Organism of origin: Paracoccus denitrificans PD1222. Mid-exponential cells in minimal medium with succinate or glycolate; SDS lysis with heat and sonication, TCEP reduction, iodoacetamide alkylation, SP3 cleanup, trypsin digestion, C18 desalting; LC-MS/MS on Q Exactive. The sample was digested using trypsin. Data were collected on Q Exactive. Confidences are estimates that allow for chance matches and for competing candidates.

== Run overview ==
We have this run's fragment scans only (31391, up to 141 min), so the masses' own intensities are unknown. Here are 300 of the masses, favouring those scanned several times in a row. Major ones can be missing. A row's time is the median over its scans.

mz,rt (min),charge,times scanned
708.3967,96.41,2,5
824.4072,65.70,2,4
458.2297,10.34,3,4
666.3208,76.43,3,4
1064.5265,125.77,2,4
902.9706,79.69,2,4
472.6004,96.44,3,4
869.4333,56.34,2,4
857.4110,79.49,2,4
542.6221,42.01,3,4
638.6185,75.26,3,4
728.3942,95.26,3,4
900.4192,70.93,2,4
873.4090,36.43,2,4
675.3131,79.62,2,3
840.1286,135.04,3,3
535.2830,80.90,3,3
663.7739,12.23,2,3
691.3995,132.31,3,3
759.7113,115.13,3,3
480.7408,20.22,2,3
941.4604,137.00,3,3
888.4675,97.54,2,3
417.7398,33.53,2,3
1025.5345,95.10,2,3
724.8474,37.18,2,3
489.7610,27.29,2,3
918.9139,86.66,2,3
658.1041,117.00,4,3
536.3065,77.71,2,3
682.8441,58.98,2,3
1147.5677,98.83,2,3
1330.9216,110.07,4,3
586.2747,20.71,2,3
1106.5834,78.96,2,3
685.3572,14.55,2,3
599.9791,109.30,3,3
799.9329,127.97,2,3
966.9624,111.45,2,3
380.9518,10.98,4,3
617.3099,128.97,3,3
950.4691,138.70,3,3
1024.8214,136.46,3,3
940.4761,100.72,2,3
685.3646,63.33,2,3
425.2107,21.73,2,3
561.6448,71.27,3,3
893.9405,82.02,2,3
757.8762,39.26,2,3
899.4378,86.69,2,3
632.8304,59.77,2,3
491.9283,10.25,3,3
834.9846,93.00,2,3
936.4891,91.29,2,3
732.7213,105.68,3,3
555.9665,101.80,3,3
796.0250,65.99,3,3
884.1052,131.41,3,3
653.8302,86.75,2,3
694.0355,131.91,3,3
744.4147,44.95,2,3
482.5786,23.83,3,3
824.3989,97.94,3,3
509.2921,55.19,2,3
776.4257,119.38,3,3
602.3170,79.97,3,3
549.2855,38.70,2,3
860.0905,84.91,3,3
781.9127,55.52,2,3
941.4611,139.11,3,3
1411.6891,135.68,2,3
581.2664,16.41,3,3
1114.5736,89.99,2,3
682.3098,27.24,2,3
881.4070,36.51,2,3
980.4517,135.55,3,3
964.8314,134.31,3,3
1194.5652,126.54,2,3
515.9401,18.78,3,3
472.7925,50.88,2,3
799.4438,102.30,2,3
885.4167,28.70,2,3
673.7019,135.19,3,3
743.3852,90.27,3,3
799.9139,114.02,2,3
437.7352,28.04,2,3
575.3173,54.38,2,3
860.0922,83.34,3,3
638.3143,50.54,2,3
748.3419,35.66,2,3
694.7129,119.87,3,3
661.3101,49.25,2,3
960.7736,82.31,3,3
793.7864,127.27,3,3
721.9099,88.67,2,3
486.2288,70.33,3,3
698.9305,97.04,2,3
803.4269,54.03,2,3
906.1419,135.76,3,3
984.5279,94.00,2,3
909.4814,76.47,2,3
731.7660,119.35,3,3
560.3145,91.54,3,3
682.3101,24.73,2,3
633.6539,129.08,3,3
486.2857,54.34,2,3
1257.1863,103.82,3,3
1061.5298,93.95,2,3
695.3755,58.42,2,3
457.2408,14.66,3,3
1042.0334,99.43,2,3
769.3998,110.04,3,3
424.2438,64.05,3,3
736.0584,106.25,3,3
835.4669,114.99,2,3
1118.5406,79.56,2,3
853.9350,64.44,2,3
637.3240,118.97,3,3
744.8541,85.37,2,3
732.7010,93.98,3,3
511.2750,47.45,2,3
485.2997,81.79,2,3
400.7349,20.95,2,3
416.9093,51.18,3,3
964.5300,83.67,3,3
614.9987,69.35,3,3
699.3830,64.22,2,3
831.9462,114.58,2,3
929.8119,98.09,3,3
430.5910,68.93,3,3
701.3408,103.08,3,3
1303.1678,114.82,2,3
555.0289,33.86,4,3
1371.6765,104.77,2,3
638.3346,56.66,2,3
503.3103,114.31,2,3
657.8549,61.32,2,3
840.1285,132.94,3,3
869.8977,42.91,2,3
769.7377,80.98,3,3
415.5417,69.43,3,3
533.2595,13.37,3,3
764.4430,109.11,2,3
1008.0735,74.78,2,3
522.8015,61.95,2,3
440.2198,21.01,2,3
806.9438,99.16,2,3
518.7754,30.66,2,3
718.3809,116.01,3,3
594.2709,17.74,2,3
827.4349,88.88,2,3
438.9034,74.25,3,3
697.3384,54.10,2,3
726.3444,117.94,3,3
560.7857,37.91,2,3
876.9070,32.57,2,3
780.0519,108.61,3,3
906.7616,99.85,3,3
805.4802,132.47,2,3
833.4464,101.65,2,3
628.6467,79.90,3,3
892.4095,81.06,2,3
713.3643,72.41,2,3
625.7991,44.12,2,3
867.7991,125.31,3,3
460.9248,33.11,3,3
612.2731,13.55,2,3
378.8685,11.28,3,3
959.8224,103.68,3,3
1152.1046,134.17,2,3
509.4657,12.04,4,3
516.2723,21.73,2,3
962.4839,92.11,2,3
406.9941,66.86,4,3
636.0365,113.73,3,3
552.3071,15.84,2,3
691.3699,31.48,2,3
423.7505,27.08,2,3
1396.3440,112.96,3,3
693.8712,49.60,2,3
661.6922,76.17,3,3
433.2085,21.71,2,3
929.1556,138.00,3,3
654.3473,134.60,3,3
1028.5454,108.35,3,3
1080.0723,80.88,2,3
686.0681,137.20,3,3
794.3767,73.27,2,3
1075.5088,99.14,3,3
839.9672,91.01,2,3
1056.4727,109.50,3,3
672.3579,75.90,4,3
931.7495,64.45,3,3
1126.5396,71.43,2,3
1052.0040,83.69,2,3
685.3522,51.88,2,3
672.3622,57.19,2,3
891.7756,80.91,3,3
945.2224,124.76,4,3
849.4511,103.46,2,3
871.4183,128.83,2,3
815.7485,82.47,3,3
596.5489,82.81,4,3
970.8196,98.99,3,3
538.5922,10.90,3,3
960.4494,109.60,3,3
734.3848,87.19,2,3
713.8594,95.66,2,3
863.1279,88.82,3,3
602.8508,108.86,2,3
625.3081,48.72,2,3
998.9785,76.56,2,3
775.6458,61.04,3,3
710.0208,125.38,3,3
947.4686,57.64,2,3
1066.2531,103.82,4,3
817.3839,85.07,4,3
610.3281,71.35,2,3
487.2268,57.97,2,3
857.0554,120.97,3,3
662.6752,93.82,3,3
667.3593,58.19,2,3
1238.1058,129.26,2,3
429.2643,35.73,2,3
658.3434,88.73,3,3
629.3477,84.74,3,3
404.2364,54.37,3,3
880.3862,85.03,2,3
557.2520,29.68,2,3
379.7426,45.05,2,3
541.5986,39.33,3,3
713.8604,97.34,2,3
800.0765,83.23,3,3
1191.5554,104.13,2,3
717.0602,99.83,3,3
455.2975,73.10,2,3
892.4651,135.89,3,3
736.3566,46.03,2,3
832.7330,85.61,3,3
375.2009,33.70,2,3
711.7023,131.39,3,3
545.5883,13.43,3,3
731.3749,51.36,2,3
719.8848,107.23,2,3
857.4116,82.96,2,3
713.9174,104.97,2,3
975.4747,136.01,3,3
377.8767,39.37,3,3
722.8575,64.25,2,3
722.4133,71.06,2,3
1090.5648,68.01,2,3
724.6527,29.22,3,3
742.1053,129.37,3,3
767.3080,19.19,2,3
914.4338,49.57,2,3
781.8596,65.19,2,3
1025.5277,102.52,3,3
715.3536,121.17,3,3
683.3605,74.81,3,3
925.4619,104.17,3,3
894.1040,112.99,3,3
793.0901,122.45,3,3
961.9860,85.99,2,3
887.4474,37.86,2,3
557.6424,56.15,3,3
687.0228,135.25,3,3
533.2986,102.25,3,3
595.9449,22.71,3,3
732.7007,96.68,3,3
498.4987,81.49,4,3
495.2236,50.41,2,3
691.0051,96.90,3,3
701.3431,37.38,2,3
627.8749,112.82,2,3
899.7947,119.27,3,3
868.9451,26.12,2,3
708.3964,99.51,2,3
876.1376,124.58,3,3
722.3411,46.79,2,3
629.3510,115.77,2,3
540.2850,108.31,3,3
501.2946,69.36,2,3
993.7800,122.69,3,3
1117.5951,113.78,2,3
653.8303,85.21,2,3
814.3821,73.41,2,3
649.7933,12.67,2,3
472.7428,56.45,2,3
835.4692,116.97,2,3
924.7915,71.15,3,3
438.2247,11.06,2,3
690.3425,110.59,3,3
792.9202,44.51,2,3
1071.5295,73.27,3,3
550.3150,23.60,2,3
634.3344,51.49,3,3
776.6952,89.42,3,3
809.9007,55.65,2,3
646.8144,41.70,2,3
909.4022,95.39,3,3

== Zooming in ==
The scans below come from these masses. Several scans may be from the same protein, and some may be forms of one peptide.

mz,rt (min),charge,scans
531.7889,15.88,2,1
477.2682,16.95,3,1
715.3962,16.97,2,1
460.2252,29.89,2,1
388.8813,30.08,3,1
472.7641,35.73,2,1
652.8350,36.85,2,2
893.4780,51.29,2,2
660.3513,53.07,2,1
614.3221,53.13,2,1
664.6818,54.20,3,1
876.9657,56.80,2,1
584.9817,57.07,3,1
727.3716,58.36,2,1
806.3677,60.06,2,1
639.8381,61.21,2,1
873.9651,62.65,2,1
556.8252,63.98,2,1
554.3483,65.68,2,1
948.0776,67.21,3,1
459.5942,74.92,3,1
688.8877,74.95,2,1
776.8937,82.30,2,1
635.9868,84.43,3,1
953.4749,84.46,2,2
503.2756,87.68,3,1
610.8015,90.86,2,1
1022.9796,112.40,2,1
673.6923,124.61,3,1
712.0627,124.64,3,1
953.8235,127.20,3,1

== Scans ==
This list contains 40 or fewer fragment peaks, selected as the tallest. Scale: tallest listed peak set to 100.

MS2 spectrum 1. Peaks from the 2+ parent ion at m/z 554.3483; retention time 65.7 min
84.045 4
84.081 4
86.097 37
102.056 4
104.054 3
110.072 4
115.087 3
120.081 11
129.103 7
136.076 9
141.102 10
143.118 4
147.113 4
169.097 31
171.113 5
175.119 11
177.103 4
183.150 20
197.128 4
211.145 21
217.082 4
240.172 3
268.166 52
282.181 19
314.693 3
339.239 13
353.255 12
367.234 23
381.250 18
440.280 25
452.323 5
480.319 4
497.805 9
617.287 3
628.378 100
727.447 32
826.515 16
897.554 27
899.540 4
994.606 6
Plausible peptides: {"LPAVVPVAVSR": "99%"}
From: 2-amino-4-hydroxy-6-hydroxymethyldihydropteridine pyrophosphokinase (Pden_1402, A1B1V9)
Assignments:
84.045 4 ?
84.081 4 ?
86.097 37 imm(L/I)
102.056 4 ?
104.054 3 ?
110.072 4 ?
115.087 3 ?
120.081 11 ?
129.103 7 ?
136.076 9 ?
141.102 10 PA-CO internal
143.118 4 AV-CO internal
147.113 4 ?
169.097 31 PA internal
171.113 5 AV internal
175.119 11 y1
177.103 4 ?
183.150 20 a2
197.128 4 VP internal
211.145 21 b2
217.082 4 ?
240.172 3 ?
268.166 52 PAV internal
282.181 19 b3
314.693 3 y6(2+)
339.239 13 ?
353.255 12 a4
367.234 23 PAVV internal
381.250 18 b4
440.280 25 ?
452.323 5 a5
480.319 4 b5
497.805 9 y10(2+)
617.287 3 ?
628.378 100 y6
727.447 32 y7
826.515 16 y8
897.554 27 y9
899.540 4 ?
994.606 6 y10

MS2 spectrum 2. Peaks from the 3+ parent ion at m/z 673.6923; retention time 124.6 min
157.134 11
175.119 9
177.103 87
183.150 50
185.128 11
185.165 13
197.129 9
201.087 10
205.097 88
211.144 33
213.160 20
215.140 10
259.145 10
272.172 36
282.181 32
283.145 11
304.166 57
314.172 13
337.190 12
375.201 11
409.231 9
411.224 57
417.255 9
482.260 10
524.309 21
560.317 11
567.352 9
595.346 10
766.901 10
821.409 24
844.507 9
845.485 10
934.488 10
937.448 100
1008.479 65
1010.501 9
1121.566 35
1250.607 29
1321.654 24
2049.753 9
Plausible peptides: {"GFVLAPLAEIAPNWMHPR": "99%"}
From: 2-amino-4-hydroxy-6-hydroxymethyldihydropteridine pyrophosphokinase (Pden_1402, A1B1V9)
Assignments:
157.134 11 LA-CO internal
175.119 9 y1
177.103 87 a2
183.150 50 PL-CO internal
185.128 11 LA internal
185.165 13 VL-CO internal
197.129 9 ?
201.087 10 AE internal
205.097 88 b2
211.144 33 PL internal
213.160 20 VL internal
215.140 10 ?
259.145 10 ?
272.172 36 y2
282.181 32 LAP internal
283.145 11 ?
304.166 57 b3
314.172 13 LAE internal
337.190 12 ?
375.201 11 ?
409.231 9 y3
411.224 57 PLAE internal
417.255 9 b4
482.260 10 ?
524.309 21 PLAEI internal
560.317 11 ?
567.352 9 ?
595.346 10 PLAEIA internal
766.901 10 ?
821.409 24 ?
844.507 9 ?
845.485 10 ?
934.488 10 ?
937.448 100 y7
1008.479 65 y8
1010.501 9 ?
1121.566 35 y9
1250.607 29 y10
1321.654 24 y11
2049.753 9 ?

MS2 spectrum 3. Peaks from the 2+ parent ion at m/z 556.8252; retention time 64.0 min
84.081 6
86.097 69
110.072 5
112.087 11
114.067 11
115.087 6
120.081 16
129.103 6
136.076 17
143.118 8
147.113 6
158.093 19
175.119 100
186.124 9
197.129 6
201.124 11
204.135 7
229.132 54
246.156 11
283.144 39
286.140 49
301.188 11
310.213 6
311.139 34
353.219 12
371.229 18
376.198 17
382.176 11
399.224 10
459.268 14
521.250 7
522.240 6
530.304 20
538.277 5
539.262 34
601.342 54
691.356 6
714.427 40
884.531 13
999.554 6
Plausible peptides: {"LDGLIAAGLNR": "99%"}
From: RND efflux system, outer membrane lipoprotein, NodT family (Pden_2943, A1B683)
Assignments:
84.081 6 ?
86.097 69 imm(L/I)
110.072 5 ?
112.087 11 imm(R-NH3)
114.067 11 ?
115.087 6 ?
120.081 16 ?
129.103 6 ?
136.076 17 ?
143.118 8 ?
147.113 6 ?
158.093 19 y1-NH3
175.119 100 y1
186.124 9 ?
197.129 6 ?
201.124 11 a2
204.135 7 ?
229.132 54 ?
246.156 11 ?
283.144 39 ?
286.140 49 b3
301.188 11 ?
310.213 6 ?
311.139 34 ?
353.219 12 ?
371.229 18 a4
376.198 17 ?
382.176 11 ?
399.224 10 b4
459.268 14 y4
521.250 7 ?
522.240 6 ?
530.304 20 y5
538.277 5 ?
539.262 34 ?
601.342 54 y6
691.356 6 ?
714.427 40 y7
884.531 13 y9
999.554 6 y10

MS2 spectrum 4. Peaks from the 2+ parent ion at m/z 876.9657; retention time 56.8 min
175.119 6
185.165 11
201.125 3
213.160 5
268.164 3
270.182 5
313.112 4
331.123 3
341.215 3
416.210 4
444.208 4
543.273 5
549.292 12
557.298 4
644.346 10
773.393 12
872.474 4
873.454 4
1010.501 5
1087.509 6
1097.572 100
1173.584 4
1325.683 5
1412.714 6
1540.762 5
Plausible peptides: {"LVGASDLPQVEAQGAAAR": "99%"}
From: RND efflux system, outer membrane lipoprotein, NodT family (Pden_2943, A1B683)
Assignments:
175.119 6 y1
185.165 11 a2
201.125 3 ?
213.160 5 b2
268.164 3 ?
270.182 5 b3
313.112 4 ?
331.123 3 GASD internal
341.215 3 b4
416.210 4 ?
444.208 4 ?
543.273 5 b6
549.292 12 y11(2+)
557.298 4 ?
644.346 10 y7
773.393 12 y8
872.474 4 ?
873.454 4 ?
1010.501 5 ?
1087.509 6 ?
1097.572 100 y11
1173.584 4 ?
1325.683 5 y13
1412.714 6 y14
1540.762 5 y16

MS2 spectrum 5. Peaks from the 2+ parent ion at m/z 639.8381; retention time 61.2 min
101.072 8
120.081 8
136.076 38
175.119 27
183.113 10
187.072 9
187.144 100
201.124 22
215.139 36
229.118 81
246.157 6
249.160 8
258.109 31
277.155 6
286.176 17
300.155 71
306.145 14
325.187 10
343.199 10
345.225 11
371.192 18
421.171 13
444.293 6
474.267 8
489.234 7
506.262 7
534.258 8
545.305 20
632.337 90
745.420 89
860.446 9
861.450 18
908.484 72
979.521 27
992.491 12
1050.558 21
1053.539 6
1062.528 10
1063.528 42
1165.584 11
Plausible peptides: {"LDAAYLSAEVAR": "99%"}
From: RND efflux system, outer membrane lipoprotein, NodT family (Pden_2943, A1B683)
Assignments:
101.072 8 ?
120.081 8 ?
136.076 38 imm(Y)
175.119 27 y1
183.113 10 ?
187.072 9 DA internal
187.144 100 ?
201.124 22 a2
215.139 36 ?
229.118 81 b2
246.157 6 y2
249.160 8 YL-CO internal
258.109 31 DAA internal
277.155 6 YL internal
286.176 17 ?
300.155 71 b3
306.145 14 AAY internal
325.187 10 ?
343.199 10 a4
345.225 11 y3
371.192 18 b4
421.171 13 DAAY internal
444.293 6 ?
474.267 8 y4
489.234 7 ?
506.262 7 a5
534.258 8 b5
545.305 20 y5
632.337 90 y6
745.420 89 y7
860.446 9 ?
861.450 18 ?
908.484 72 y8
979.521 27 y9
992.491 12 ?
1050.558 21 y10
1053.539 6 ?
1062.528 10 ?
1063.528 42 ?
1165.584 11 y11

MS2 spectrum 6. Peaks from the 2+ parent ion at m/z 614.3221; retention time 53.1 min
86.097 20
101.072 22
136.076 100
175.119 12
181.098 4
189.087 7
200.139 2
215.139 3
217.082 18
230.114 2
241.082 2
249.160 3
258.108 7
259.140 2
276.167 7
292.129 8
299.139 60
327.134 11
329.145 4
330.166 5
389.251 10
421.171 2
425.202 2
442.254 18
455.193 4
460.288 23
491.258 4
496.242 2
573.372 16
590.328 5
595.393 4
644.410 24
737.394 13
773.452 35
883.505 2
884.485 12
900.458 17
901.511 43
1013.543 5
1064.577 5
Plausible peptides: {"YYQEALALTR": "99%"}
From: RND efflux system, outer membrane lipoprotein, NodT family (Pden_2943, A1B683)
Assignments:
86.097 20 imm(L/I)
101.072 22 imm(Q)
136.076 100 imm(Y)
175.119 12 y1
181.098 4 ?
189.087 7 ?
200.139 2 ?
215.139 3 LT internal
217.082 18 ?
230.114 2 QE-CO internal
241.082 2 ?
249.160 3 ?
258.108 7 QE internal
259.140 2 y2-NH3
276.167 7 y2
292.129 8 YQ internal
299.139 60 a2
327.134 11 b2
329.145 4 QEA internal
330.166 5 ?
389.251 10 y3
421.171 2 YQE internal
425.202 2 ?
442.254 18 y8-H2O(2+)
455.193 4 b3
460.288 23 y4
491.258 4 ?
496.242 2 ?
573.372 16 y5
590.328 5 ?
595.393 4 ?
644.410 24 y6
737.394 13 ?
773.452 35 y7
883.505 2 y8-H2O
884.485 12 y8-NH3
900.458 17 ?
901.511 43 y8
1013.543 5 ?
1064.577 5 y9

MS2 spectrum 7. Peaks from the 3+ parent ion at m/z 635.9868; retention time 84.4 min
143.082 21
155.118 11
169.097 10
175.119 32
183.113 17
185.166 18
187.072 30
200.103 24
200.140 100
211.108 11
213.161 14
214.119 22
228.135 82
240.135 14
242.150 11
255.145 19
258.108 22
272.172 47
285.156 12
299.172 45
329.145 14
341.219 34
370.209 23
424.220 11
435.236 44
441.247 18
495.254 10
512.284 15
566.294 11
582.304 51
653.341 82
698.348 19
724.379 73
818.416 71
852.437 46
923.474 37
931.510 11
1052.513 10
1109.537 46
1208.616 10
Plausible peptides: {"NLAAAAADVGEAQAAFYPR": "99%"}
From: RND efflux system, outer membrane lipoprotein, NodT family (Pden_2943, A1B683)
Assignments:
143.082 21 AA internal
155.118 11 ?
169.097 10 ?
175.119 32 y1
183.113 17 ?
185.166 18 ?
187.072 30 AD internal
200.103 24 AQ internal
200.140 100 a2
211.108 11 b2-NH3
213.161 14 ?
214.119 22 AAA internal
228.135 82 b2
240.135 14 ?
242.150 11 ?
255.145 19 y2-NH3
258.108 22 AAD internal
272.172 47 y2
285.156 12 AAAA internal
299.172 45 b3
329.145 14 EAQ internal
341.219 34 ?
370.209 23 b4
424.220 11 b5-NH3
435.236 44 y3
441.247 18 b5
495.254 10 b6-NH3
512.284 15 b6
566.294 11 b7-NH3
582.304 51 y4
653.341 82 y5
698.348 19 b8
724.379 73 y6
818.416 71 ?
852.437 46 y7
923.474 37 y8
931.510 11 ?
1052.513 10 y9
1109.537 46 y10
1208.616 10 y11

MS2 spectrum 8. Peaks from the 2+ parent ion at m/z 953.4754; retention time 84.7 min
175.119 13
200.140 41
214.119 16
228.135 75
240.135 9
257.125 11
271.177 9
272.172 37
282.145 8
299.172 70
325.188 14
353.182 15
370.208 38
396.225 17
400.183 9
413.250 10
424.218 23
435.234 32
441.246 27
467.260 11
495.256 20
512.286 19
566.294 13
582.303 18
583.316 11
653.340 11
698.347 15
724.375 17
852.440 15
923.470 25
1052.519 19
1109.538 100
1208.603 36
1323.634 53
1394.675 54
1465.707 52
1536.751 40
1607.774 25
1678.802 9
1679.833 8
Same neutral mass as scan 7, in a different charge state and at about the same time. The peaks in common include scan 7's y4, y5, y6, y7, y8, y9, y10 and y11.
Plausible peptides: {"NLAAAAADVGEAQAAFYPR": "99%"}
From: RND efflux system, outer membrane lipoprotein, NodT family (Pden_2943, A1B683)
Assignments:
175.119 13 y1
200.140 41 a2
214.119 16 AAA internal
228.135 75 b2
240.135 9 ?
257.125 11 ?
271.177 9 a3
272.172 37 y2
282.145 8 b3-NH3
299.172 70 b3
325.188 14 ?
353.182 15 b4-NH3
370.208 38 b4
396.225 17 ?
400.183 9 EAQA internal
413.250 10 a5
424.218 23 b5-NH3
435.234 32 y3
441.246 27 b5
467.260 11 ?
495.256 20 b6-NH3
512.286 19 b6
566.294 13 b7-NH3
582.303 18 y4
583.316 11 b7
653.340 11 y5
698.347 15 b8
724.375 17 y6
852.440 15 y7
923.470 25 y8
1052.519 19 y9
1109.538 100 y10
1208.603 36 y11
1323.634 53 y12
1394.675 54 y13
1465.707 52 y14
1536.751 40 y15
1607.774 25 y16
1678.802 9 y17
1679.833 8 ?

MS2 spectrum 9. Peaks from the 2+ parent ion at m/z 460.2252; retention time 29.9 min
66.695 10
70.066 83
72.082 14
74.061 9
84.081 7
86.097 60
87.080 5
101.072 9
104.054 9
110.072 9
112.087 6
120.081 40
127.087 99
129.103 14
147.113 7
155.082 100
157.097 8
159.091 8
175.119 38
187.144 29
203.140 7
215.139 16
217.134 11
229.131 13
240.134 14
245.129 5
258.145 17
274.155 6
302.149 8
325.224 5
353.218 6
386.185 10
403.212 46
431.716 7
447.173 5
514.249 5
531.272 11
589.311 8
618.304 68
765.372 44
Plausible peptides: {"GPFSQPMR": "99%"}
From: DUF4177 domain-containing protein (Pden_1927, A1B3C7)
Assignments:
66.695 10 ?
70.066 83 imm(P)
72.082 14 ?
74.061 9 ?
84.081 7 ?
86.097 60 ?
87.080 5 ?
101.072 9 imm(Q)
104.054 9 imm(M)
110.072 9 ?
112.087 6 imm(R-NH3)
120.081 40 imm(F)
127.087 99 a2
129.103 14 ?
147.113 7 ?
155.082 100 b2
157.097 8 ?
159.091 8 ?
175.119 38 y1
187.144 29 ?
203.140 7 ?
215.139 16 ?
217.134 11 PF-CO internal
229.131 13 ?
240.134 14 ?
245.129 5 PF internal
258.145 17 ?
274.155 6 a3
302.149 8 b3
325.224 5 ?
353.218 6 ?
386.185 10 y3-NH3
403.212 46 y3
431.716 7 y7(2+)
447.173 5 ?
514.249 5 y4-NH3
531.272 11 y4
589.311 8 ?
618.304 68 y5
765.372 44 y6

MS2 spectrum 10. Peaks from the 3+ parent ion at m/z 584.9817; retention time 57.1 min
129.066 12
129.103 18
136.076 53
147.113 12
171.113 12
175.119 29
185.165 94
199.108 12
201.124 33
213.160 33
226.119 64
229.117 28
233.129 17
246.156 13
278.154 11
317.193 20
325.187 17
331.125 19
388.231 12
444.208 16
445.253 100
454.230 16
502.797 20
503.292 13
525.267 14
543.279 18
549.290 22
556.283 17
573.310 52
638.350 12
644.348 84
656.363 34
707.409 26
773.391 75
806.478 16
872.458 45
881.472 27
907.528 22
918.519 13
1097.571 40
Same neutral mass as scan 4, in a different charge state and at about the same time. The peaks in common include scan 4's b2, b6, y1, y7, y8, y11 and y11(2+).
Plausible peptides: {"LVGASDLPQVEAQGAAAR": "99%"}
From: RND efflux system, outer membrane lipoprotein, NodT family (Pden_2943, A1B683)
Assignments:
129.066 12 GA internal
129.103 18 ?
136.076 53 ?
147.113 12 ?
171.113 12 ?
175.119 29 y1
185.165 94 a2
199.108 12 ?
201.124 33 DL-CO internal
213.160 33 b2
226.119 64 PQ internal
229.117 28 DL internal
233.129 17 ?
246.156 13 y2
278.154 11 ?
317.193 20 y3
325.187 17 PQV internal
331.125 19 GASD internal
388.231 12 y4
444.208 16 ?
445.253 100 y5
454.230 16 DLPQ internal
502.797 20 ?
503.292 13 ?
525.267 14 b6-H2O
543.279 18 b6
549.290 22 y11(2+)
556.283 17 y6-NH3
573.310 52 y6
638.350 12 b7-H2O
644.348 84 y7
656.363 34 b7
707.409 26 ?
773.391 75 y8
806.478 16 ?
872.458 45 y9
881.472 27 b9
907.528 22 ?
918.519 13 ?
1097.571 40 y11

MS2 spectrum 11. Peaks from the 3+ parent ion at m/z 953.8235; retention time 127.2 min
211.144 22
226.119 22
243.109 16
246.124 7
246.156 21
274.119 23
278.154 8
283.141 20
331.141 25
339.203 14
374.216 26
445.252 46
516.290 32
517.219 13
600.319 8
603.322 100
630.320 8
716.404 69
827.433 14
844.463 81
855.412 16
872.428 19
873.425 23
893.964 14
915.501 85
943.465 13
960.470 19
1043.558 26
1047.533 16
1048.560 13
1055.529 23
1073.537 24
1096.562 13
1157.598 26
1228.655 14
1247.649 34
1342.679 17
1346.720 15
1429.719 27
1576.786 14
Plausible peptides: {"SWGFGPQISLPLFSGGANQAQLSAAQAR": "99%"}
From: RND efflux system, outer membrane lipoprotein, NodT family (Pden_2943, A1B683)
Assignments:
211.144 22 LP internal
226.119 22 PQ internal
243.109 16 NQ internal
246.124 7 a2
246.156 21 y2
274.119 23 b2
278.154 8 ?
283.141 20 GPQ internal
331.141 25 b3
339.203 14 PQI internal
374.216 26 y3
445.252 46 y4
516.290 32 y5
517.219 13 b5-H2O
600.319 8 ?
603.322 100 y6
630.320 8 ?
716.404 69 y7
827.433 14 y8-NH3
844.463 81 y8
855.412 16 b8-H2O
872.428 19 ?
873.425 23 b8
893.964 14 y18(2+)
915.501 85 y9
943.465 13 ?
960.470 19 ?
1043.558 26 y10
1047.533 16 ?
1048.560 13 ?
1055.529 23 b10-H2O
1073.537 24 b10
1096.562 13 ?
1157.598 26 y11
1228.655 14 ?
1247.649 34 ?
1342.679 17 y14
1346.720 15 ?
1429.719 27 y15
1576.786 14 y16

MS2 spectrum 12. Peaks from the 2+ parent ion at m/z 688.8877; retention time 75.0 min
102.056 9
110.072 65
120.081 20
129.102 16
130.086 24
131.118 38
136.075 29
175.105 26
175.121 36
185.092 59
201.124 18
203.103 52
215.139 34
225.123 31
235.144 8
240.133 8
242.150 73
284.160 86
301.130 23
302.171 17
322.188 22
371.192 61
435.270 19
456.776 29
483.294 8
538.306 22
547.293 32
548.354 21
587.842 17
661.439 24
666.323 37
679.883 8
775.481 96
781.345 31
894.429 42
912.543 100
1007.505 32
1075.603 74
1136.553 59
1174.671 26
Plausible peptides: {"TTVYHNLLIFR": "99%"}
From: DUF4177 domain-containing protein (Pden_1927, A1B3C7)
Assignments:
102.056 9 ?
110.072 65 imm(H)
120.081 20 imm(F)
129.102 16 ?
130.086 24 ?
131.118 38 ?
136.075 29 imm(Y)
175.105 26 a2
175.121 36 y1
185.092 59 b2-H2O
201.124 18 TV internal
203.103 52 b2
215.139 34 ?
225.123 31 ?
235.144 8 ?
240.133 8 ?
242.150 73 ?
284.160 86 b3-H2O
301.130 23 YH internal
302.171 17 b3
322.188 22 y2
371.192 61 ?
435.270 19 y3
456.776 29 y7(2+)
483.294 8 ?
538.306 22 y8(2+)
547.293 32 ?
548.354 21 y4
587.842 17 y9(2+)
661.439 24 y5
666.323 37 ?
679.883 8 p-H2O(2+)
775.481 96 y6
781.345 31 ?
894.429 42 ?
912.543 100 y7
1007.505 32 ?
1075.603 74 y8
1136.553 59 ?
1174.671 26 y9
Probably mixed in: LQEILDATFGRD (2+, m/z 689.35): b2 242.150, b3 371.192, y6 666.323, y7 781.345, y8 894.429, y10 1136.553

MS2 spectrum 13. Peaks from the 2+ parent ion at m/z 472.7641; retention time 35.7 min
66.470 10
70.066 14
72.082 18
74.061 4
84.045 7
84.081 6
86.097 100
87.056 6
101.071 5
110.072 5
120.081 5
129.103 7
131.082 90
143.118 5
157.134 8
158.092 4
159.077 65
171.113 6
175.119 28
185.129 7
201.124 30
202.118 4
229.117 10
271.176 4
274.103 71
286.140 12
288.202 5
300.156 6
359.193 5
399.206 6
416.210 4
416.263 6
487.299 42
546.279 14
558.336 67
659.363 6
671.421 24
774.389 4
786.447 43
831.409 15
Plausible peptides: {"SADLAAQLR": "99%"}
From: RND efflux system, outer membrane lipoprotein, NodT family (Pden_2943, A1B683)
Assignments:
66.470 10 ?
70.066 14 ?
72.082 18 ?
74.061 4 ?
84.045 7 imm(Q-NH3)
84.081 6 ?
86.097 100 imm(L/I)
87.056 6 ?
101.071 5 imm(Q)
110.072 5 ?
120.081 5 ?
129.103 7 ?
131.082 90 a2
143.118 5 ?
157.134 8 LA-CO internal
158.092 4 y1-NH3
159.077 65 b2
171.113 6 ?
175.119 28 y1
185.129 7 LA internal
201.124 30 DL-CO internal
202.118 4 ?
229.117 10 DL internal
271.176 4 y2-NH3
274.103 71 b3
286.140 12 ?
288.202 5 y2
300.156 6 ADL internal
359.193 5 ?
399.206 6 ?
416.210 4 ?
416.263 6 y3
487.299 42 y4
546.279 14 ?
558.336 67 y5
659.363 6 ?
671.421 24 y6
774.389 4 ?
786.447 43 y7
831.409 15 ?

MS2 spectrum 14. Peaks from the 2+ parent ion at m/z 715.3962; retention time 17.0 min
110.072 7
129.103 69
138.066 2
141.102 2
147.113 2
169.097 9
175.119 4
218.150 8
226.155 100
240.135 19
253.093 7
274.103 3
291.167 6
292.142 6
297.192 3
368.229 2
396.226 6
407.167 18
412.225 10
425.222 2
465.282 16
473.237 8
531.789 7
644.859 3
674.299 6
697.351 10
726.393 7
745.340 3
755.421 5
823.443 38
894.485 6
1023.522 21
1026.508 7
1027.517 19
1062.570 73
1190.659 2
Plausible peptides: {"AAPKPAAPPTAPNAR": "99%"}
From: DUF4177 domain-containing protein (Pden_1927, A1B3C7)
Assignments:
110.072 7 ?
129.103 69 ?
138.066 2 ?
141.102 2 ?
147.113 2 ?
169.097 9 ?
175.119 4 y1
218.150 8 ?
226.155 100 ?
240.135 19 b3
253.093 7 ?
274.103 3 ?
291.167 6 ?
292.142 6 ?
297.192 3 APK internal
368.229 2 b4
396.226 6 ?
407.167 18 ?
412.225 10 y8(2+)
425.222 2 ?
465.282 16 b5
473.237 8 ?
531.789 7 y11(2+)
644.859 3 ?
674.299 6 ?
697.351 10 ?
726.393 7 y7
745.340 3 ?
755.421 5 ?
823.443 38 y8
894.485 6 y9
1023.522 21 ?
1026.508 7 ?
1027.517 19 ?
1062.570 73 y11
1190.659 2 y12

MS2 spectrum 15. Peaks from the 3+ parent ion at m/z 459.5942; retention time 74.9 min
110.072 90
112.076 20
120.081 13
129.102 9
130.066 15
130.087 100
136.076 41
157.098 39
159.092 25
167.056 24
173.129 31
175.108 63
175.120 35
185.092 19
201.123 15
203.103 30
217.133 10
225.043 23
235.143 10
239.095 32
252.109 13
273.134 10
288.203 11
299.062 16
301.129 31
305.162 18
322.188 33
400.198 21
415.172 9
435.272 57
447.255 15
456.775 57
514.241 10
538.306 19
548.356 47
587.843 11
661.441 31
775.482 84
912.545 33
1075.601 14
Same neutral mass as scan 12, at another charge and at about the same time. Shared peaks include scan 12's y4, y5, y6, y7, y7(2+), y8, y8(2+) and y9(2+).
Plausible peptides: {"TTVYHNLLIFR": "99%"}
From: DUF4177 domain-containing protein (Pden_1927, A1B3C7)
Assignments:
110.072 90 imm(H)
112.076 20 ?
120.081 13 imm(F)
129.102 9 ?
130.066 15 ?
130.087 100 ?
136.076 41 imm(Y)
157.098 39 ?
159.092 25 ?
167.056 24 ?
173.129 31 TV-CO internal
175.108 63 a2
175.120 35 y1
185.092 19 b2-H2O
201.123 15 TV internal
203.103 30 b2
217.133 10 ?
225.043 23 ?
235.143 10 ?
239.095 32 ?
252.109 13 HN internal
273.134 10 YH-CO internal
288.203 11 ?
299.062 16 ?
301.129 31 YH internal
305.162 18 y2-NH3
322.188 33 y2
400.198 21 VYH internal
415.172 9 YHN internal
435.272 57 y3
447.255 15 ?
456.775 57 y7(2+)
514.241 10 VYHN internal
538.306 19 y8(2+)
548.356 47 y4
587.843 11 y9(2+)
661.441 31 y5
775.482 84 y6
912.545 33 y7
1075.601 14 y8

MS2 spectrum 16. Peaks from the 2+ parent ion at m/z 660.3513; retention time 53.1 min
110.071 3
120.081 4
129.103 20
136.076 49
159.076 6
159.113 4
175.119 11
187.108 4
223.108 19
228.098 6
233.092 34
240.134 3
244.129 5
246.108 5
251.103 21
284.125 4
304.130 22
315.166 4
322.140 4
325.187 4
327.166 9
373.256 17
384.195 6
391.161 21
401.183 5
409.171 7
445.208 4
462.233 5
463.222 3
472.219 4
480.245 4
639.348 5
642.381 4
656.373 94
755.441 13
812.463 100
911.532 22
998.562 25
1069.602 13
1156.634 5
Plausible peptides: {"YSASVGVPADVVR": "99%"}
From: RND efflux system, outer membrane lipoprotein, NodT family (Pden_2943, A1B683)
Assignments:
110.071 3 ?
120.081 4 ?
129.103 20 ?
136.076 49 imm(Y)
159.076 6 SA internal
159.113 4 SV-CO internal
175.119 11 y1
187.108 4 SV internal
223.108 19 a2
228.098 6 SAS-H2O internal
233.092 34 b2-H2O
240.134 3 ?
244.129 5 SVG internal
246.108 5 SAS internal
251.103 21 b2
284.125 4 PAD internal
304.130 22 b3-H2O
315.166 4 ASVG internal
322.140 4 b3
325.187 4 GVPA internal
327.166 9 ?
373.256 17 y3
384.195 6 ?
391.161 21 b4-H2O
401.183 5 ?
409.171 7 b4
445.208 4 ?
462.233 5 ?
463.222 3 ?
472.219 4 ?
480.245 4 ?
639.348 5 y6-NH3
642.381 4 ?
656.373 94 y6
755.441 13 y7
812.463 100 y8
911.532 22 y9
998.562 25 y10
1069.602 13 y11
1156.634 5 y12

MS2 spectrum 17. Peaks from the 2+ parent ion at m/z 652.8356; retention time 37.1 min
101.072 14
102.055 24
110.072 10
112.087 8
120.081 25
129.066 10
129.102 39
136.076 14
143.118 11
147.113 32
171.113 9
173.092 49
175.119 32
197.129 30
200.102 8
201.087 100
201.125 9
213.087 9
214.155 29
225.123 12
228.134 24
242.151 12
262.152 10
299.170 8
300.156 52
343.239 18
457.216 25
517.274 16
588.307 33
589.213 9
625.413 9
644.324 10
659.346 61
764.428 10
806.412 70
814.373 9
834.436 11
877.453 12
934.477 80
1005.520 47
Plausible peptides: {"AEVAGAFAASSPAR": "99%"}
From: RND efflux system, outer membrane lipoprotein, NodT family (Pden_2943, A1B683)
Assignments:
101.072 14 AG-CO internal
102.055 24 imm(E)
110.072 10 ?
112.087 8 imm(R-NH3)
120.081 25 imm(F)
129.066 10 AG internal
129.102 39 ?
136.076 14 ?
143.118 11 VA-CO internal
147.113 32 ?
171.113 9 VA internal
173.092 49 a2
175.119 32 y1
197.129 30 ?
200.102 8 AGA internal
201.087 100 b2
201.125 9 ?
213.087 9 ?
214.155 29 ?
225.123 12 ?
228.134 24 VAG internal
242.151 12 ?
262.152 10 ?
299.170 8 VAGA internal
300.156 52 b3
343.239 18 ?
457.216 25 ?
517.274 16 y5
588.307 33 y6
589.213 9 ?
625.413 9 ?
644.324 10 p-NH3(2+)
659.346 61 y7
764.428 10 ?
806.412 70 y8
814.373 9 ?
834.436 11 ?
877.453 12 y9
934.477 80 y10
1005.520 47 y11

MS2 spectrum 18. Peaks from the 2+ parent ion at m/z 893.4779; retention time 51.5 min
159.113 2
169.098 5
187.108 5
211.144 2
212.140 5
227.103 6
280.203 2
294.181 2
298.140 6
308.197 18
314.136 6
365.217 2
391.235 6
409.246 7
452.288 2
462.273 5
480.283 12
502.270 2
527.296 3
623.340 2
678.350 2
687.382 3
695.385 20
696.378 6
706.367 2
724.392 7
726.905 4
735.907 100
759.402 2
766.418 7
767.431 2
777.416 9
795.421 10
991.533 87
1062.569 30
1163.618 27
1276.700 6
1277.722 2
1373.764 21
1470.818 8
Plausible peptides: {"VSEPPLTAPQAPAPTGPR": "99%"}
From: DUF4177 domain-containing protein (Pden_1927, A1B3C7)
Assignments:
159.113 2 a2
169.098 5 b2-H2O
187.108 5 b2
211.144 2 PL internal
212.140 5 ?
227.103 6 EP internal
280.203 2 ?
294.181 2 ?
298.140 6 b3-H2O
308.197 18 PPL internal
314.136 6 SEP internal
365.217 2 ?
391.235 6 ?
409.246 7 PPLT internal
452.288 2 ?
462.273 5 ?
480.283 12 PPLTA internal
502.270 2 ?
527.296 3 y5
623.340 2 b6
678.350 2 ?
687.382 3 y14(2+)
695.385 20 y7
696.378 6 ?
706.367 2 ?
724.392 7 b7
726.905 4 y15-H2O(2+)
735.907 100 y15(2+)
759.402 2 ?
766.418 7 y8
767.431 2 a8
777.416 9 b8-H2O
795.421 10 b8
991.533 87 y10
1062.569 30 y11
1163.618 27 y12
1276.700 6 y13
1277.722 2 ?
1373.764 21 y14
1470.818 8 y15

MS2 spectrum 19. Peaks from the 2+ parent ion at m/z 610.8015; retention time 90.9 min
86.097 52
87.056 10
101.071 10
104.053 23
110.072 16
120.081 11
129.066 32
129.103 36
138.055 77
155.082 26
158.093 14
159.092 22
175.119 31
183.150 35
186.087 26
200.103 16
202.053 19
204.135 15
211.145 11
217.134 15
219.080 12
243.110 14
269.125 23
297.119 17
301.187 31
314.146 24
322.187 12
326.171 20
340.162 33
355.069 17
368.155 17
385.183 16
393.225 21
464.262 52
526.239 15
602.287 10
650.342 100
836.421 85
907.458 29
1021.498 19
Plausible peptides: {"AGANAWWAAFR": "99%"}
From: RND efflux system, outer membrane lipoprotein, NodT family (Pden_2943, A1B683)
Assignments:
86.097 52 ?
87.056 10 imm(N)
101.071 10 a2
104.053 23 ?
110.072 16 ?
120.081 11 imm(F)
129.066 32 b2
129.103 36 ?
138.055 77 ?
155.082 26 ?
158.093 14 y1-NH3
159.092 22 imm(W)
175.119 31 y1
183.150 35 ?
186.087 26 AN internal
200.103 16 b3
202.053 19 ?
204.135 15 ?
211.145 11 ?
217.134 15 ?
219.080 12 ?
243.110 14 GAN internal
269.125 23 ?
297.119 17 b4-NH3
301.187 31 ?
314.146 24 b4
322.187 12 y2
326.171 20 ?
340.162 33 ?
355.069 17 ?
368.155 17 b5-NH3
385.183 16 b5
393.225 21 y3
464.262 52 y4
526.239 15 ?
602.287 10 p-NH3(2+)
650.342 100 y5
836.421 85 y6
907.458 29 y7
1021.498 19 y8

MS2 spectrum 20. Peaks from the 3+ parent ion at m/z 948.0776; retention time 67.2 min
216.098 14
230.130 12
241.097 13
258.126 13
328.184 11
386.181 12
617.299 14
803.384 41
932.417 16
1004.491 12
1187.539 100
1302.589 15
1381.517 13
Plausible peptides: {"WAQELSSLDHEEDDPGTEWNEQAR": "90%"}
From: Sulfoacetaldehyde acetyltransferase (Pden_1642, A1B2J5)
Assignments:
216.098 14 ?
230.130 12 a2
241.097 13 ?
258.126 13 b2
328.184 11 ?
386.181 12 b3
617.299 14 y5
803.384 41 y6
932.417 16 y7
1004.491 12 ?
1187.539 100 y10
1302.589 15 y11
1381.517 13 ?

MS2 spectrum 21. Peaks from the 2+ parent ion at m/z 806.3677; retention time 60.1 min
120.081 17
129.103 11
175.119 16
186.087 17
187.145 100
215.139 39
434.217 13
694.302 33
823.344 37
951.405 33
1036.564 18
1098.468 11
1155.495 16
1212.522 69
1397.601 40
Plausible peptides: {"TIGQGGFQEMEQMR": "99%"}
From: Sulfoacetaldehyde acetyltransferase (Pden_1642, A1B2J5)
Assignments:
120.081 17 imm(F)
129.103 11 ?
175.119 16 y1
186.087 17 GQ internal
187.145 100 a2
215.139 39 b2
434.217 13 y3
694.302 33 y5
823.344 37 y6
951.405 33 y7
1036.564 18 ?
1098.468 11 y8
1155.495 16 y9
1212.522 69 y10
1397.601 40 y12

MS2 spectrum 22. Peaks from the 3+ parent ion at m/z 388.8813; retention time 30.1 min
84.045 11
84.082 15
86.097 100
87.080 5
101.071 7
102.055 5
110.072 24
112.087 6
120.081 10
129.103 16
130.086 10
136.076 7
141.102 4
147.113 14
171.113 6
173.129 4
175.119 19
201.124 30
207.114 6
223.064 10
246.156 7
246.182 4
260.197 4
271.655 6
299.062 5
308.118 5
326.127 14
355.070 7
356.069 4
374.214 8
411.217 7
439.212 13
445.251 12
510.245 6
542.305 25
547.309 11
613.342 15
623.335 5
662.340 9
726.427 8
Plausible peptides: {"LGMHIAPAQAR": "90%"}
Assignments:
84.045 11 imm(Q-NH3)
84.082 15 ?
86.097 100 imm(L/I)
87.080 5 ?
101.071 7 imm(Q)
102.055 5 ?
110.072 24 imm(H)
112.087 6 imm(R-NH3)
120.081 10 ?
129.103 16 ?
130.086 10 ?
136.076 7 ?
141.102 4 ?
147.113 14 ?
171.113 6 b2
173.129 4 ?
175.119 19 y1
201.124 30 ?
207.114 6 ?
223.064 10 ?
246.156 7 y2
246.182 4 ?
260.197 4 ?
271.655 6 y5(2+)
299.062 5 ?
308.118 5 ?
326.127 14 GMH internal
355.070 7 ?
356.069 4 ?
374.214 8 y3
411.217 7 a4
439.212 13 b4
445.251 12 y4
510.245 6 ?
542.305 25 y5
547.309 11 ?
613.342 15 y6
623.335 5 b6
662.340 9 ?
726.427 8 y7

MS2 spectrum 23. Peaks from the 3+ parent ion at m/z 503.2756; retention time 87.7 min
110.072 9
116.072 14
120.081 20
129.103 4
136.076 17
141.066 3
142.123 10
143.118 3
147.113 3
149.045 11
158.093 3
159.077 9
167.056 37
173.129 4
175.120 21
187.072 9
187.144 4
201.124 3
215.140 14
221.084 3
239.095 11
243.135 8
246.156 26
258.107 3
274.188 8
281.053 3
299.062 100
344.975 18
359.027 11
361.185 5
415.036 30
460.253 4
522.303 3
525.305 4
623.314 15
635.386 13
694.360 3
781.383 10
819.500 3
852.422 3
Plausible peptides: {"LTVASAIASAYVDAR": "99%"}
From: RND efflux system, outer membrane lipoprotein, NodT family (Pden_2943, A1B683)
Assignments:
110.072 9 ?
116.072 14 ?
120.081 20 ?
129.103 4 ?
136.076 17 imm(Y)
141.066 3 ?
142.123 10 ?
143.118 3 ?
147.113 3 ?
149.045 11 ?
158.093 3 y1-NH3
159.077 9 ?
167.056 37 ?
173.129 4 ?
175.120 21 y1
187.072 9 ?
187.144 4 a2
201.124 3 ?
215.140 14 b2
221.084 3 ?
239.095 11 ?
243.135 8 ?
246.156 26 y2
258.107 3 ?
274.188 8 ?
281.053 3 ?
299.062 100 ?
344.975 18 ?
359.027 11 ?
361.185 5 y3
415.036 30 ?
460.253 4 y4
522.303 3 ?
525.305 4 b6-H2O
623.314 15 y5
635.386 13 ?
694.360 3 y6
781.383 10 y7
819.500 3 ?
852.422 3 y8

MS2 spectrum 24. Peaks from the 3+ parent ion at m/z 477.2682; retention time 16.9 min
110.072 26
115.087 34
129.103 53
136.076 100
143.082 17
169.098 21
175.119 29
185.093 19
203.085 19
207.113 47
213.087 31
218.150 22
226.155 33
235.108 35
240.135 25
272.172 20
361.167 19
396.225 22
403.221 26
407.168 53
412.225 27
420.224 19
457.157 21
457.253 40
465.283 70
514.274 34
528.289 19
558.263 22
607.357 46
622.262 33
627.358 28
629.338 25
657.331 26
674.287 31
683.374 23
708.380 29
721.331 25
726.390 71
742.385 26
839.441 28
Same neutral mass as scan 14, in a different charge state and at about the same time. The peaks in common include that scan's b3, b5, y1, y7 and y8(2+).
Plausible peptides: {"AAPKPAAPPTAPNAR": "99%"}
From: DUF4177 domain-containing protein (Pden_1927, A1B3C7)
Assignments:
110.072 26 ?
115.087 34 a2
129.103 53 ?
136.076 100 ?
143.082 17 b2
169.098 21 ?
175.119 29 y1
185.093 19 ?
203.085 19 ?
207.113 47 ?
213.087 31 ?
218.150 22 ?
226.155 33 ?
235.108 35 ?
240.135 25 b3
272.172 20 ?
361.167 19 ?
396.225 22 ?
403.221 26 y8-H2O(2+)
407.168 53 ?
412.225 27 y8(2+)
420.224 19 ?
457.157 21 ?
457.253 40 y4
465.283 70 b5
514.274 34 ?
528.289 19 y5
558.263 22 ?
607.357 46 b7
622.262 33 ?
627.358 28 ?
629.338 25 y6
657.331 26 ?
674.287 31 ?
683.374 23 ?
708.380 29 y7-H2O
721.331 25 ?
726.390 71 y7
742.385 26 ?
839.441 28 ?

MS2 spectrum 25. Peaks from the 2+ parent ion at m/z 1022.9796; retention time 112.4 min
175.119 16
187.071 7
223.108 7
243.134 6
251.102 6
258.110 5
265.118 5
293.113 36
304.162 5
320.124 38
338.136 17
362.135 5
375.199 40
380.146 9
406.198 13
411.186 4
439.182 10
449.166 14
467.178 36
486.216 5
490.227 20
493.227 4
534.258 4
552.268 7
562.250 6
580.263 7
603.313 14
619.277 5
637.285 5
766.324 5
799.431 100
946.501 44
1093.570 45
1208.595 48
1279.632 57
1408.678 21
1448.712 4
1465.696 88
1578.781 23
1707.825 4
Plausible peptides: {"SSYELGEADFFPVLDAER": "99%"}
From: RND efflux system, outer membrane lipoprotein, NodT family (Pden_2943, A1B683)
Assignments:
175.119 16 y1
187.071 7 GE internal
223.108 7 SY-CO internal
243.134 6 EL internal
251.102 6 SY internal
258.110 5 GEA internal
265.118 5 YE-CO internal
293.113 36 YE internal
304.162 5 y2
320.124 38 b3-H2O
338.136 17 b3
362.135 5 SYE-H2O internal
375.199 40 y3
380.146 9 SYE internal
406.198 13 YEL internal
411.186 4 ?
439.182 10 a4
449.166 14 b4-H2O
467.178 36 b4
486.216 5 ?
490.227 20 y4
493.227 4 SYEL internal
534.258 4 ?
552.268 7 a5
562.250 6 b5-H2O
580.263 7 b5
603.313 14 y5
619.277 5 b6-H2O
637.285 5 b6
766.324 5 b7
799.431 100 y7
946.501 44 y8
1093.570 45 y9
1208.595 48 y10
1279.632 57 y11
1408.678 21 y12
1448.712 4 ?
1465.696 88 y13
1578.781 23 y14
1707.825 4 y15

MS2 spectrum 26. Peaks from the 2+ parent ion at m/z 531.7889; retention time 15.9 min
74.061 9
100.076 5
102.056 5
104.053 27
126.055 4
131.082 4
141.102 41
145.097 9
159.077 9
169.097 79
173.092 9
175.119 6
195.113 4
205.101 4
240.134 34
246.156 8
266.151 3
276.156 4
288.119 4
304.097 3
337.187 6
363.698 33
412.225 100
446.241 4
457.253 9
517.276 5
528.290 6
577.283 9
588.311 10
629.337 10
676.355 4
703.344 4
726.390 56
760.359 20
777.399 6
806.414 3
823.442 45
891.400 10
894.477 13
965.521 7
Relative to scan 14, this peptide measures about 367.21 Da lighter. The peaks in common include scan 14's y1, y7, y8, y8(2+) and y9.
Plausible peptides: {"PAAPPTAPNAR": "99%"}
From: DUF4177 domain-containing protein (Pden_1927, A1B3C7)
Assignments:
74.061 9 imm(T)
100.076 5 ?
102.056 5 ?
104.053 27 ?
126.055 4 ?
131.082 4 ?
141.102 41 a2
145.097 9 TA-CO internal
159.077 9 ?
169.097 79 b2
173.092 9 TA internal
175.119 6 y1
195.113 4 PP internal
205.101 4 ?
240.134 34 b3
246.156 8 y2
266.151 3 APP internal
276.156 4 ?
288.119 4 ?
304.097 3 ?
337.187 6 b4
363.698 33 y7(2+)
412.225 100 y8(2+)
446.241 4 ?
457.253 9 y4
517.276 5 b6-H2O
528.290 6 y5
577.283 9 ?
588.311 10 b7-H2O
629.337 10 y6
676.355 4 ?
703.344 4 ?
726.390 56 y7
760.359 20 ?
777.399 6 ?
806.414 3 y8-NH3
823.442 45 y8
891.400 10 ?
894.477 13 y9
965.521 7 y10

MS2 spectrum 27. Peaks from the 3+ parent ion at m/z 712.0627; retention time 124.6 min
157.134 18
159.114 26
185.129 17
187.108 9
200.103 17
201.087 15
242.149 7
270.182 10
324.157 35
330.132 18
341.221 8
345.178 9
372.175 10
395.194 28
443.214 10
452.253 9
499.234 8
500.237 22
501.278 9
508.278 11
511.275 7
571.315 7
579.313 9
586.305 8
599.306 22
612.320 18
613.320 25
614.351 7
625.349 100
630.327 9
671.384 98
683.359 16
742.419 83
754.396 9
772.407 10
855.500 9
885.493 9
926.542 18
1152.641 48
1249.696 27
Plausible peptides: {"SVAQMLAALPPEALAGIRPASA": "99%"}
From: 2-amino-4-hydroxy-6-hydroxymethyldihydropteridine pyrophosphokinase (Pden_1402, A1B1V9)
Assignments:
157.134 18 LA-CO internal
159.114 26 a2
185.129 17 LA internal
187.108 9 b2
200.103 17 AQ internal
201.087 15 EA internal
242.149 7 LAG internal
270.182 10 ?
324.157 35 PPE internal
330.132 18 ?
341.221 8 ?
345.178 9 y4
372.175 10 ?
395.194 28 PPEA internal
443.214 10 ?
452.253 9 ?
499.234 8 b5-H2O
500.237 22 ?
501.278 9 y5
508.278 11 PPEAL internal
511.275 7 ?
571.315 7 ?
579.313 9 PPEALA internal
586.305 8 ?
599.306 22 ?
612.320 18 b6-H2O
613.320 25 ?
614.351 7 ?
625.349 100 y13(2+)
630.327 9 b6
671.384 98 y7
683.359 16 b7-H2O
742.419 83 y8
754.396 9 b8-H2O
772.407 10 b8
855.500 9 y9
885.493 9 b9
926.542 18 y10
1152.641 48 y12
1249.696 27 y13

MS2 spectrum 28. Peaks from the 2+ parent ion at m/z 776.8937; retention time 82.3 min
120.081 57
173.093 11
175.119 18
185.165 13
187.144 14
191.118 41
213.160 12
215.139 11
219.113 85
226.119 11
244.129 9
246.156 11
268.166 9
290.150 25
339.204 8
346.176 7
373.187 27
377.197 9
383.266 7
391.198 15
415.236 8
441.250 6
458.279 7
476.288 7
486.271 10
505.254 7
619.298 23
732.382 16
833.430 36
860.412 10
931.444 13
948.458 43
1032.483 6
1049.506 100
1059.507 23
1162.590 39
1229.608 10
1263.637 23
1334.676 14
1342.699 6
Plausible peptides: {"FAATLTDTLNQMAR": "99%"}
From: DUF4177 domain-containing protein (Pden_1927, A1B3C7)
Assignments:
120.081 57 imm(F)
173.093 11 AT internal
175.119 18 y1
185.165 13 ?
187.144 14 TL-CO internal
191.118 41 a2
213.160 12 ?
215.139 11 TL internal
219.113 85 b2
226.119 11 AAT-H2O internal
244.129 9 AAT internal
246.156 11 y2
268.166 9 ?
290.150 25 b3
339.204 8 ?
346.176 7 ?
373.187 27 b4-H2O
377.197 9 y3
383.266 7 ?
391.198 15 b4
415.236 8 ?
441.250 6 ?
458.279 7 ?
476.288 7 ?
486.271 10 b5-H2O
505.254 7 y4
619.298 23 y5
732.382 16 y6
833.430 36 y7
860.412 10 ?
931.444 13 ?
948.458 43 y8
1032.483 6 y9-NH3
1049.506 100 y9
1059.507 23 ?
1162.590 39 y10
1229.608 10 ?
1263.637 23 y11
1334.676 14 y12
1342.699 6 ?

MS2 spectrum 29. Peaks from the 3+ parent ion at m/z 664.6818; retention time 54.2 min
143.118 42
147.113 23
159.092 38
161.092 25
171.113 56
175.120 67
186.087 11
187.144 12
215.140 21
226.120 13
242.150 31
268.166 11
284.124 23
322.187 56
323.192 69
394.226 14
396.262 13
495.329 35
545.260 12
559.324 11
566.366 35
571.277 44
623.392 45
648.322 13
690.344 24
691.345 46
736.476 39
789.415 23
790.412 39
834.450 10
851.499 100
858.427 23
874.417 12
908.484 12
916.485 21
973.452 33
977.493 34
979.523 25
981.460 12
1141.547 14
Plausible peptides: {"KPVAVAGIDPADMRPQQGAA": "99%"}
From: Sulfoacetaldehyde acetyltransferase (Pden_1642, A1B2J5)
Assignments:
143.118 42 ?
147.113 23 ?
159.092 38 ?
161.092 25 y2
171.113 56 ?
175.120 67 ?
186.087 11 ?
187.144 12 ?
215.140 21 ?
226.120 13 ?
242.150 31 AVA internal
268.166 11 PVA internal
284.124 23 DPA internal
322.187 56 ?
323.192 69 ?
394.226 14 ?
396.262 13 b4
495.329 35 b5
545.260 12 ?
559.324 11 ?
566.366 35 b6
571.277 44 y6
623.392 45 b7
648.322 13 ?
690.344 24 ?
691.345 46 ?
736.476 39 b8
789.415 23 ?
790.412 39 ?
834.450 10 ?
851.499 100 b9
858.427 23 y8
874.417 12 ?
908.484 12 ?
916.485 21 b18(2+)
973.452 33 y9
977.493 34 ?
979.523 25 ?
981.460 12 ?
1141.547 14 y11

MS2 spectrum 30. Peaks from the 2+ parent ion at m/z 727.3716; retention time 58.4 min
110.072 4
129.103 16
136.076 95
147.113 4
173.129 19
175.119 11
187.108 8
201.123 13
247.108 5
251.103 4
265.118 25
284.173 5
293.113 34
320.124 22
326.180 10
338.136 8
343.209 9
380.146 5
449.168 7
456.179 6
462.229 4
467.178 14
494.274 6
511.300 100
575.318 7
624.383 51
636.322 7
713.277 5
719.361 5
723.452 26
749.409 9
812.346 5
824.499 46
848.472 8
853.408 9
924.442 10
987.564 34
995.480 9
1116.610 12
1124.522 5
Plausible peptides: {"SSYEYTVIPAPAR": "99%"}
From: DUF4177 domain-containing protein (Pden_1927, A1B3C7)
Assignments:
110.072 4 ?
129.103 16 ?
136.076 95 imm(Y)
147.113 4 ?
173.129 19 TV-CO internal
175.119 11 y1
187.108 8 ?
201.123 13 TV internal
247.108 5 YT-H2O internal
251.103 4 SY internal
265.118 25 YT internal
284.173 5 ?
293.113 34 YE internal
320.124 22 b3-H2O
326.180 10 y3-NH3
338.136 8 b3
343.209 9 y3
380.146 5 SYE internal
449.168 7 b4-H2O
456.179 6 YEY internal
462.229 4 ?
467.178 14 b4
494.274 6 y5-NH3
511.300 100 y5
575.318 7 ?
624.383 51 y6
636.322 7 ?
713.277 5 b6-H2O
719.361 5 ?
723.452 26 y7
749.409 9 ?
812.346 5 b7-H2O
824.499 46 y8
848.472 8 ?
853.408 9 ?
924.442 10 ?
987.564 34 y9
995.480 9 ?
1116.610 12 y10
1124.522 5 ?

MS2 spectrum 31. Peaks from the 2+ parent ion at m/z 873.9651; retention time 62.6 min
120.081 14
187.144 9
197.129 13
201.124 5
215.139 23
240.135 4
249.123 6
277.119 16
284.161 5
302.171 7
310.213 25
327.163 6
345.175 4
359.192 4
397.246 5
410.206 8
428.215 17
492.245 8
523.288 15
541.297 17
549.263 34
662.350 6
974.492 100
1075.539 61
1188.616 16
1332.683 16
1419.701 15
Plausible peptides: {"LTLSGSITPTNIGGGGSSK": "99%"}
From: RND efflux system, outer membrane lipoprotein, NodT family (Pden_2943, A1B683)
Assignments:
120.081 14 ?
187.144 9 a2
197.129 13 b2-H2O
201.124 5 LS internal
215.139 23 b2
240.135 4 ?
249.123 6 ?
277.119 16 ?
284.161 5 TLS-H2O internal
302.171 7 TLS internal
310.213 25 b3-H2O
327.163 6 ?
345.175 4 LSGS internal
359.192 4 TLSG internal
397.246 5 b4-H2O
410.206 8 ?
428.215 17 ?
492.245 8 y6
523.288 15 ?
541.297 17 b6-H2O
549.263 34 y7
662.350 6 y8
974.492 100 y11
1075.539 61 y12
1188.616 16 y13
1332.683 16 y15
1419.701 15 y16

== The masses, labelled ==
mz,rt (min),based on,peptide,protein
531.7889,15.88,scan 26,PAAPPTAPNAR,DUF4177 domain-containing protein (A1B3C7)
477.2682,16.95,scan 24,AAPKPAAPPTAPNAR,DUF4177 domain-containing protein (A1B3C7)
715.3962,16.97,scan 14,AAPKPAAPPTAPNAR,DUF4177 domain-containing protein (A1B3C7)
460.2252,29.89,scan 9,GPFSQPMR,DUF4177 domain-containing protein (A1B3C7)
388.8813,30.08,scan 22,LGMHIAPAQAR,-
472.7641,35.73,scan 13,SADLAAQLR,"RND efflux system, outer membrane lipoprotein, NodT family (A1B683)"
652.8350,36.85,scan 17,AEVAGAFAASSPAR,"RND efflux system, outer membrane lipoprotein, NodT family (A1B683)"
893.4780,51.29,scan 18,VSEPPLTAPQAPAPTGPR,DUF4177 domain-containing protein (A1B3C7)
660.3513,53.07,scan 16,YSASVGVPADVVR,"RND efflux system, outer membrane lipoprotein, NodT family (A1B683)"
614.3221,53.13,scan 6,YYQEALALTR,"RND efflux system, outer membrane lipoprotein, NodT family (A1B683)"
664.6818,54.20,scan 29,KPVAVAGIDPADMRPQQGAA,Sulfoacetaldehyde acetyltransferase (A1B2J5)
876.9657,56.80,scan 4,LVGASDLPQVEAQGAAAR,"RND efflux system, outer membrane lipoprotein, NodT family (A1B683)"
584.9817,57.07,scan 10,LVGASDLPQVEAQGAAAR,"RND efflux system, outer membrane lipoprotein, NodT family (A1B683)"
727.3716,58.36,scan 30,SSYEYTVIPAPAR,DUF4177 domain-containing protein (A1B3C7)
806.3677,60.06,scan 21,TIGQGGFQEMEQMR,Sulfoacetaldehyde acetyltransferase (A1B2J5)
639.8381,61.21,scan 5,LDAAYLSAEVAR,"RND efflux system, outer membrane lipoprotein, NodT family (A1B683)"
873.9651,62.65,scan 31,LTLSGSITPTNIGGGGSSK,"RND efflux system, outer membrane lipoprotein, NodT family (A1B683)"
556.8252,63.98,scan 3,LDGLIAAGLNR,"RND efflux system, outer membrane lipoprotein, NodT family (A1B683)"
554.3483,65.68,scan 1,LPAVVPVAVSR,2-amino-4-hydroxy-6-hydroxymethyldihydropteridine pyrophosphokinase (A1B1V9)
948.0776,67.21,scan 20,WAQELSSLDHEEDDPGTEWNEQAR,Sulfoacetaldehyde acetyltransferase (A1B2J5)
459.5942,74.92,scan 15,TTVYHNLLIFR,DUF4177 domain-containing protein (A1B3C7)
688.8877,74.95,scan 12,TTVYHNLLIFR,DUF4177 domain-containing protein (A1B3C7)
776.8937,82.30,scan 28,FAATLTDTLNQMAR,DUF4177 domain-containing protein (A1B3C7)
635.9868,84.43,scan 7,NLAAAAADVGEAQAAFYPR,"RND efflux system, outer membrane lipoprotein, NodT family (A1B683)"
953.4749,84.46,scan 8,NLAAAAADVGEAQAAFYPR,"RND efflux system, outer membrane lipoprotein, NodT family (A1B683)"
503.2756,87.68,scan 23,LTVASAIASAYVDAR,"RND efflux system, outer membrane lipoprotein, NodT family (A1B683)"
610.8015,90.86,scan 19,AGANAWWAAFR,"RND efflux system, outer membrane lipoprotein, NodT family (A1B683)"
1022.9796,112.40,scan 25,SSYELGEADFFPVLDAER,"RND efflux system, outer membrane lipoprotein, NodT family (A1B683)"
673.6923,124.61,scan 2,GFVLAPLAEIAPNWMHPR,2-amino-4-hydroxy-6-hydroxymethyldihydropteridine pyrophosphokinase (A1B1V9)
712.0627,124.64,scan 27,SVAQMLAALPPEALAGIRPASA,2-amino-4-hydroxy-6-hydroxymethyldihydropteridine pyrophosphokinase (A1B1V9)
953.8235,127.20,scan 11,SWGFGPQISLPLFSGGANQAQLSAAQAR,"RND efflux system, outer membrane lipoprotein, NodT family (A1B683)"

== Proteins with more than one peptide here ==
- Scans 1, 2 and 27: 3 peptides of 2-amino-4-hydroxy-6-hydroxymethyldihydropteridine pyrophosphokinase (Pden_1402, A1B1V9). These scans cover residues 7-17, 121-138 and 142-163 of its 163 residues.
- Scans 3, 4, 5, 6, 7, 8, 10, 11, 13, 16, 17, 19, 23, 25 and 31: 13 peptides of RND efflux system, outer membrane lipoprotein, NodT family (Pden_2943, A1B683). These scans cover residues 35-48, 50-60, 64-74, 94-111, 149-185, 248-256, 266-278, 289-354 and 406-423 of its 482 residues.
- Scans 9, 12, 14, 15, 18, 24, 26, 28 and 30: 7 peptides of DUF4177 domain-containing protein (Pden_1927, A1B3C7). These scans cover residues 2-14, 28-41, 64-74, 115-137 and 140-157 of its 163 residues.
- Scans 20, 21 and 29: 3 peptides of Sulfoacetaldehyde acetyltransferase (Pden_1642, A1B2J5). These scans cover residues 105-118, 352-375 and 574-593 of its 593 residues.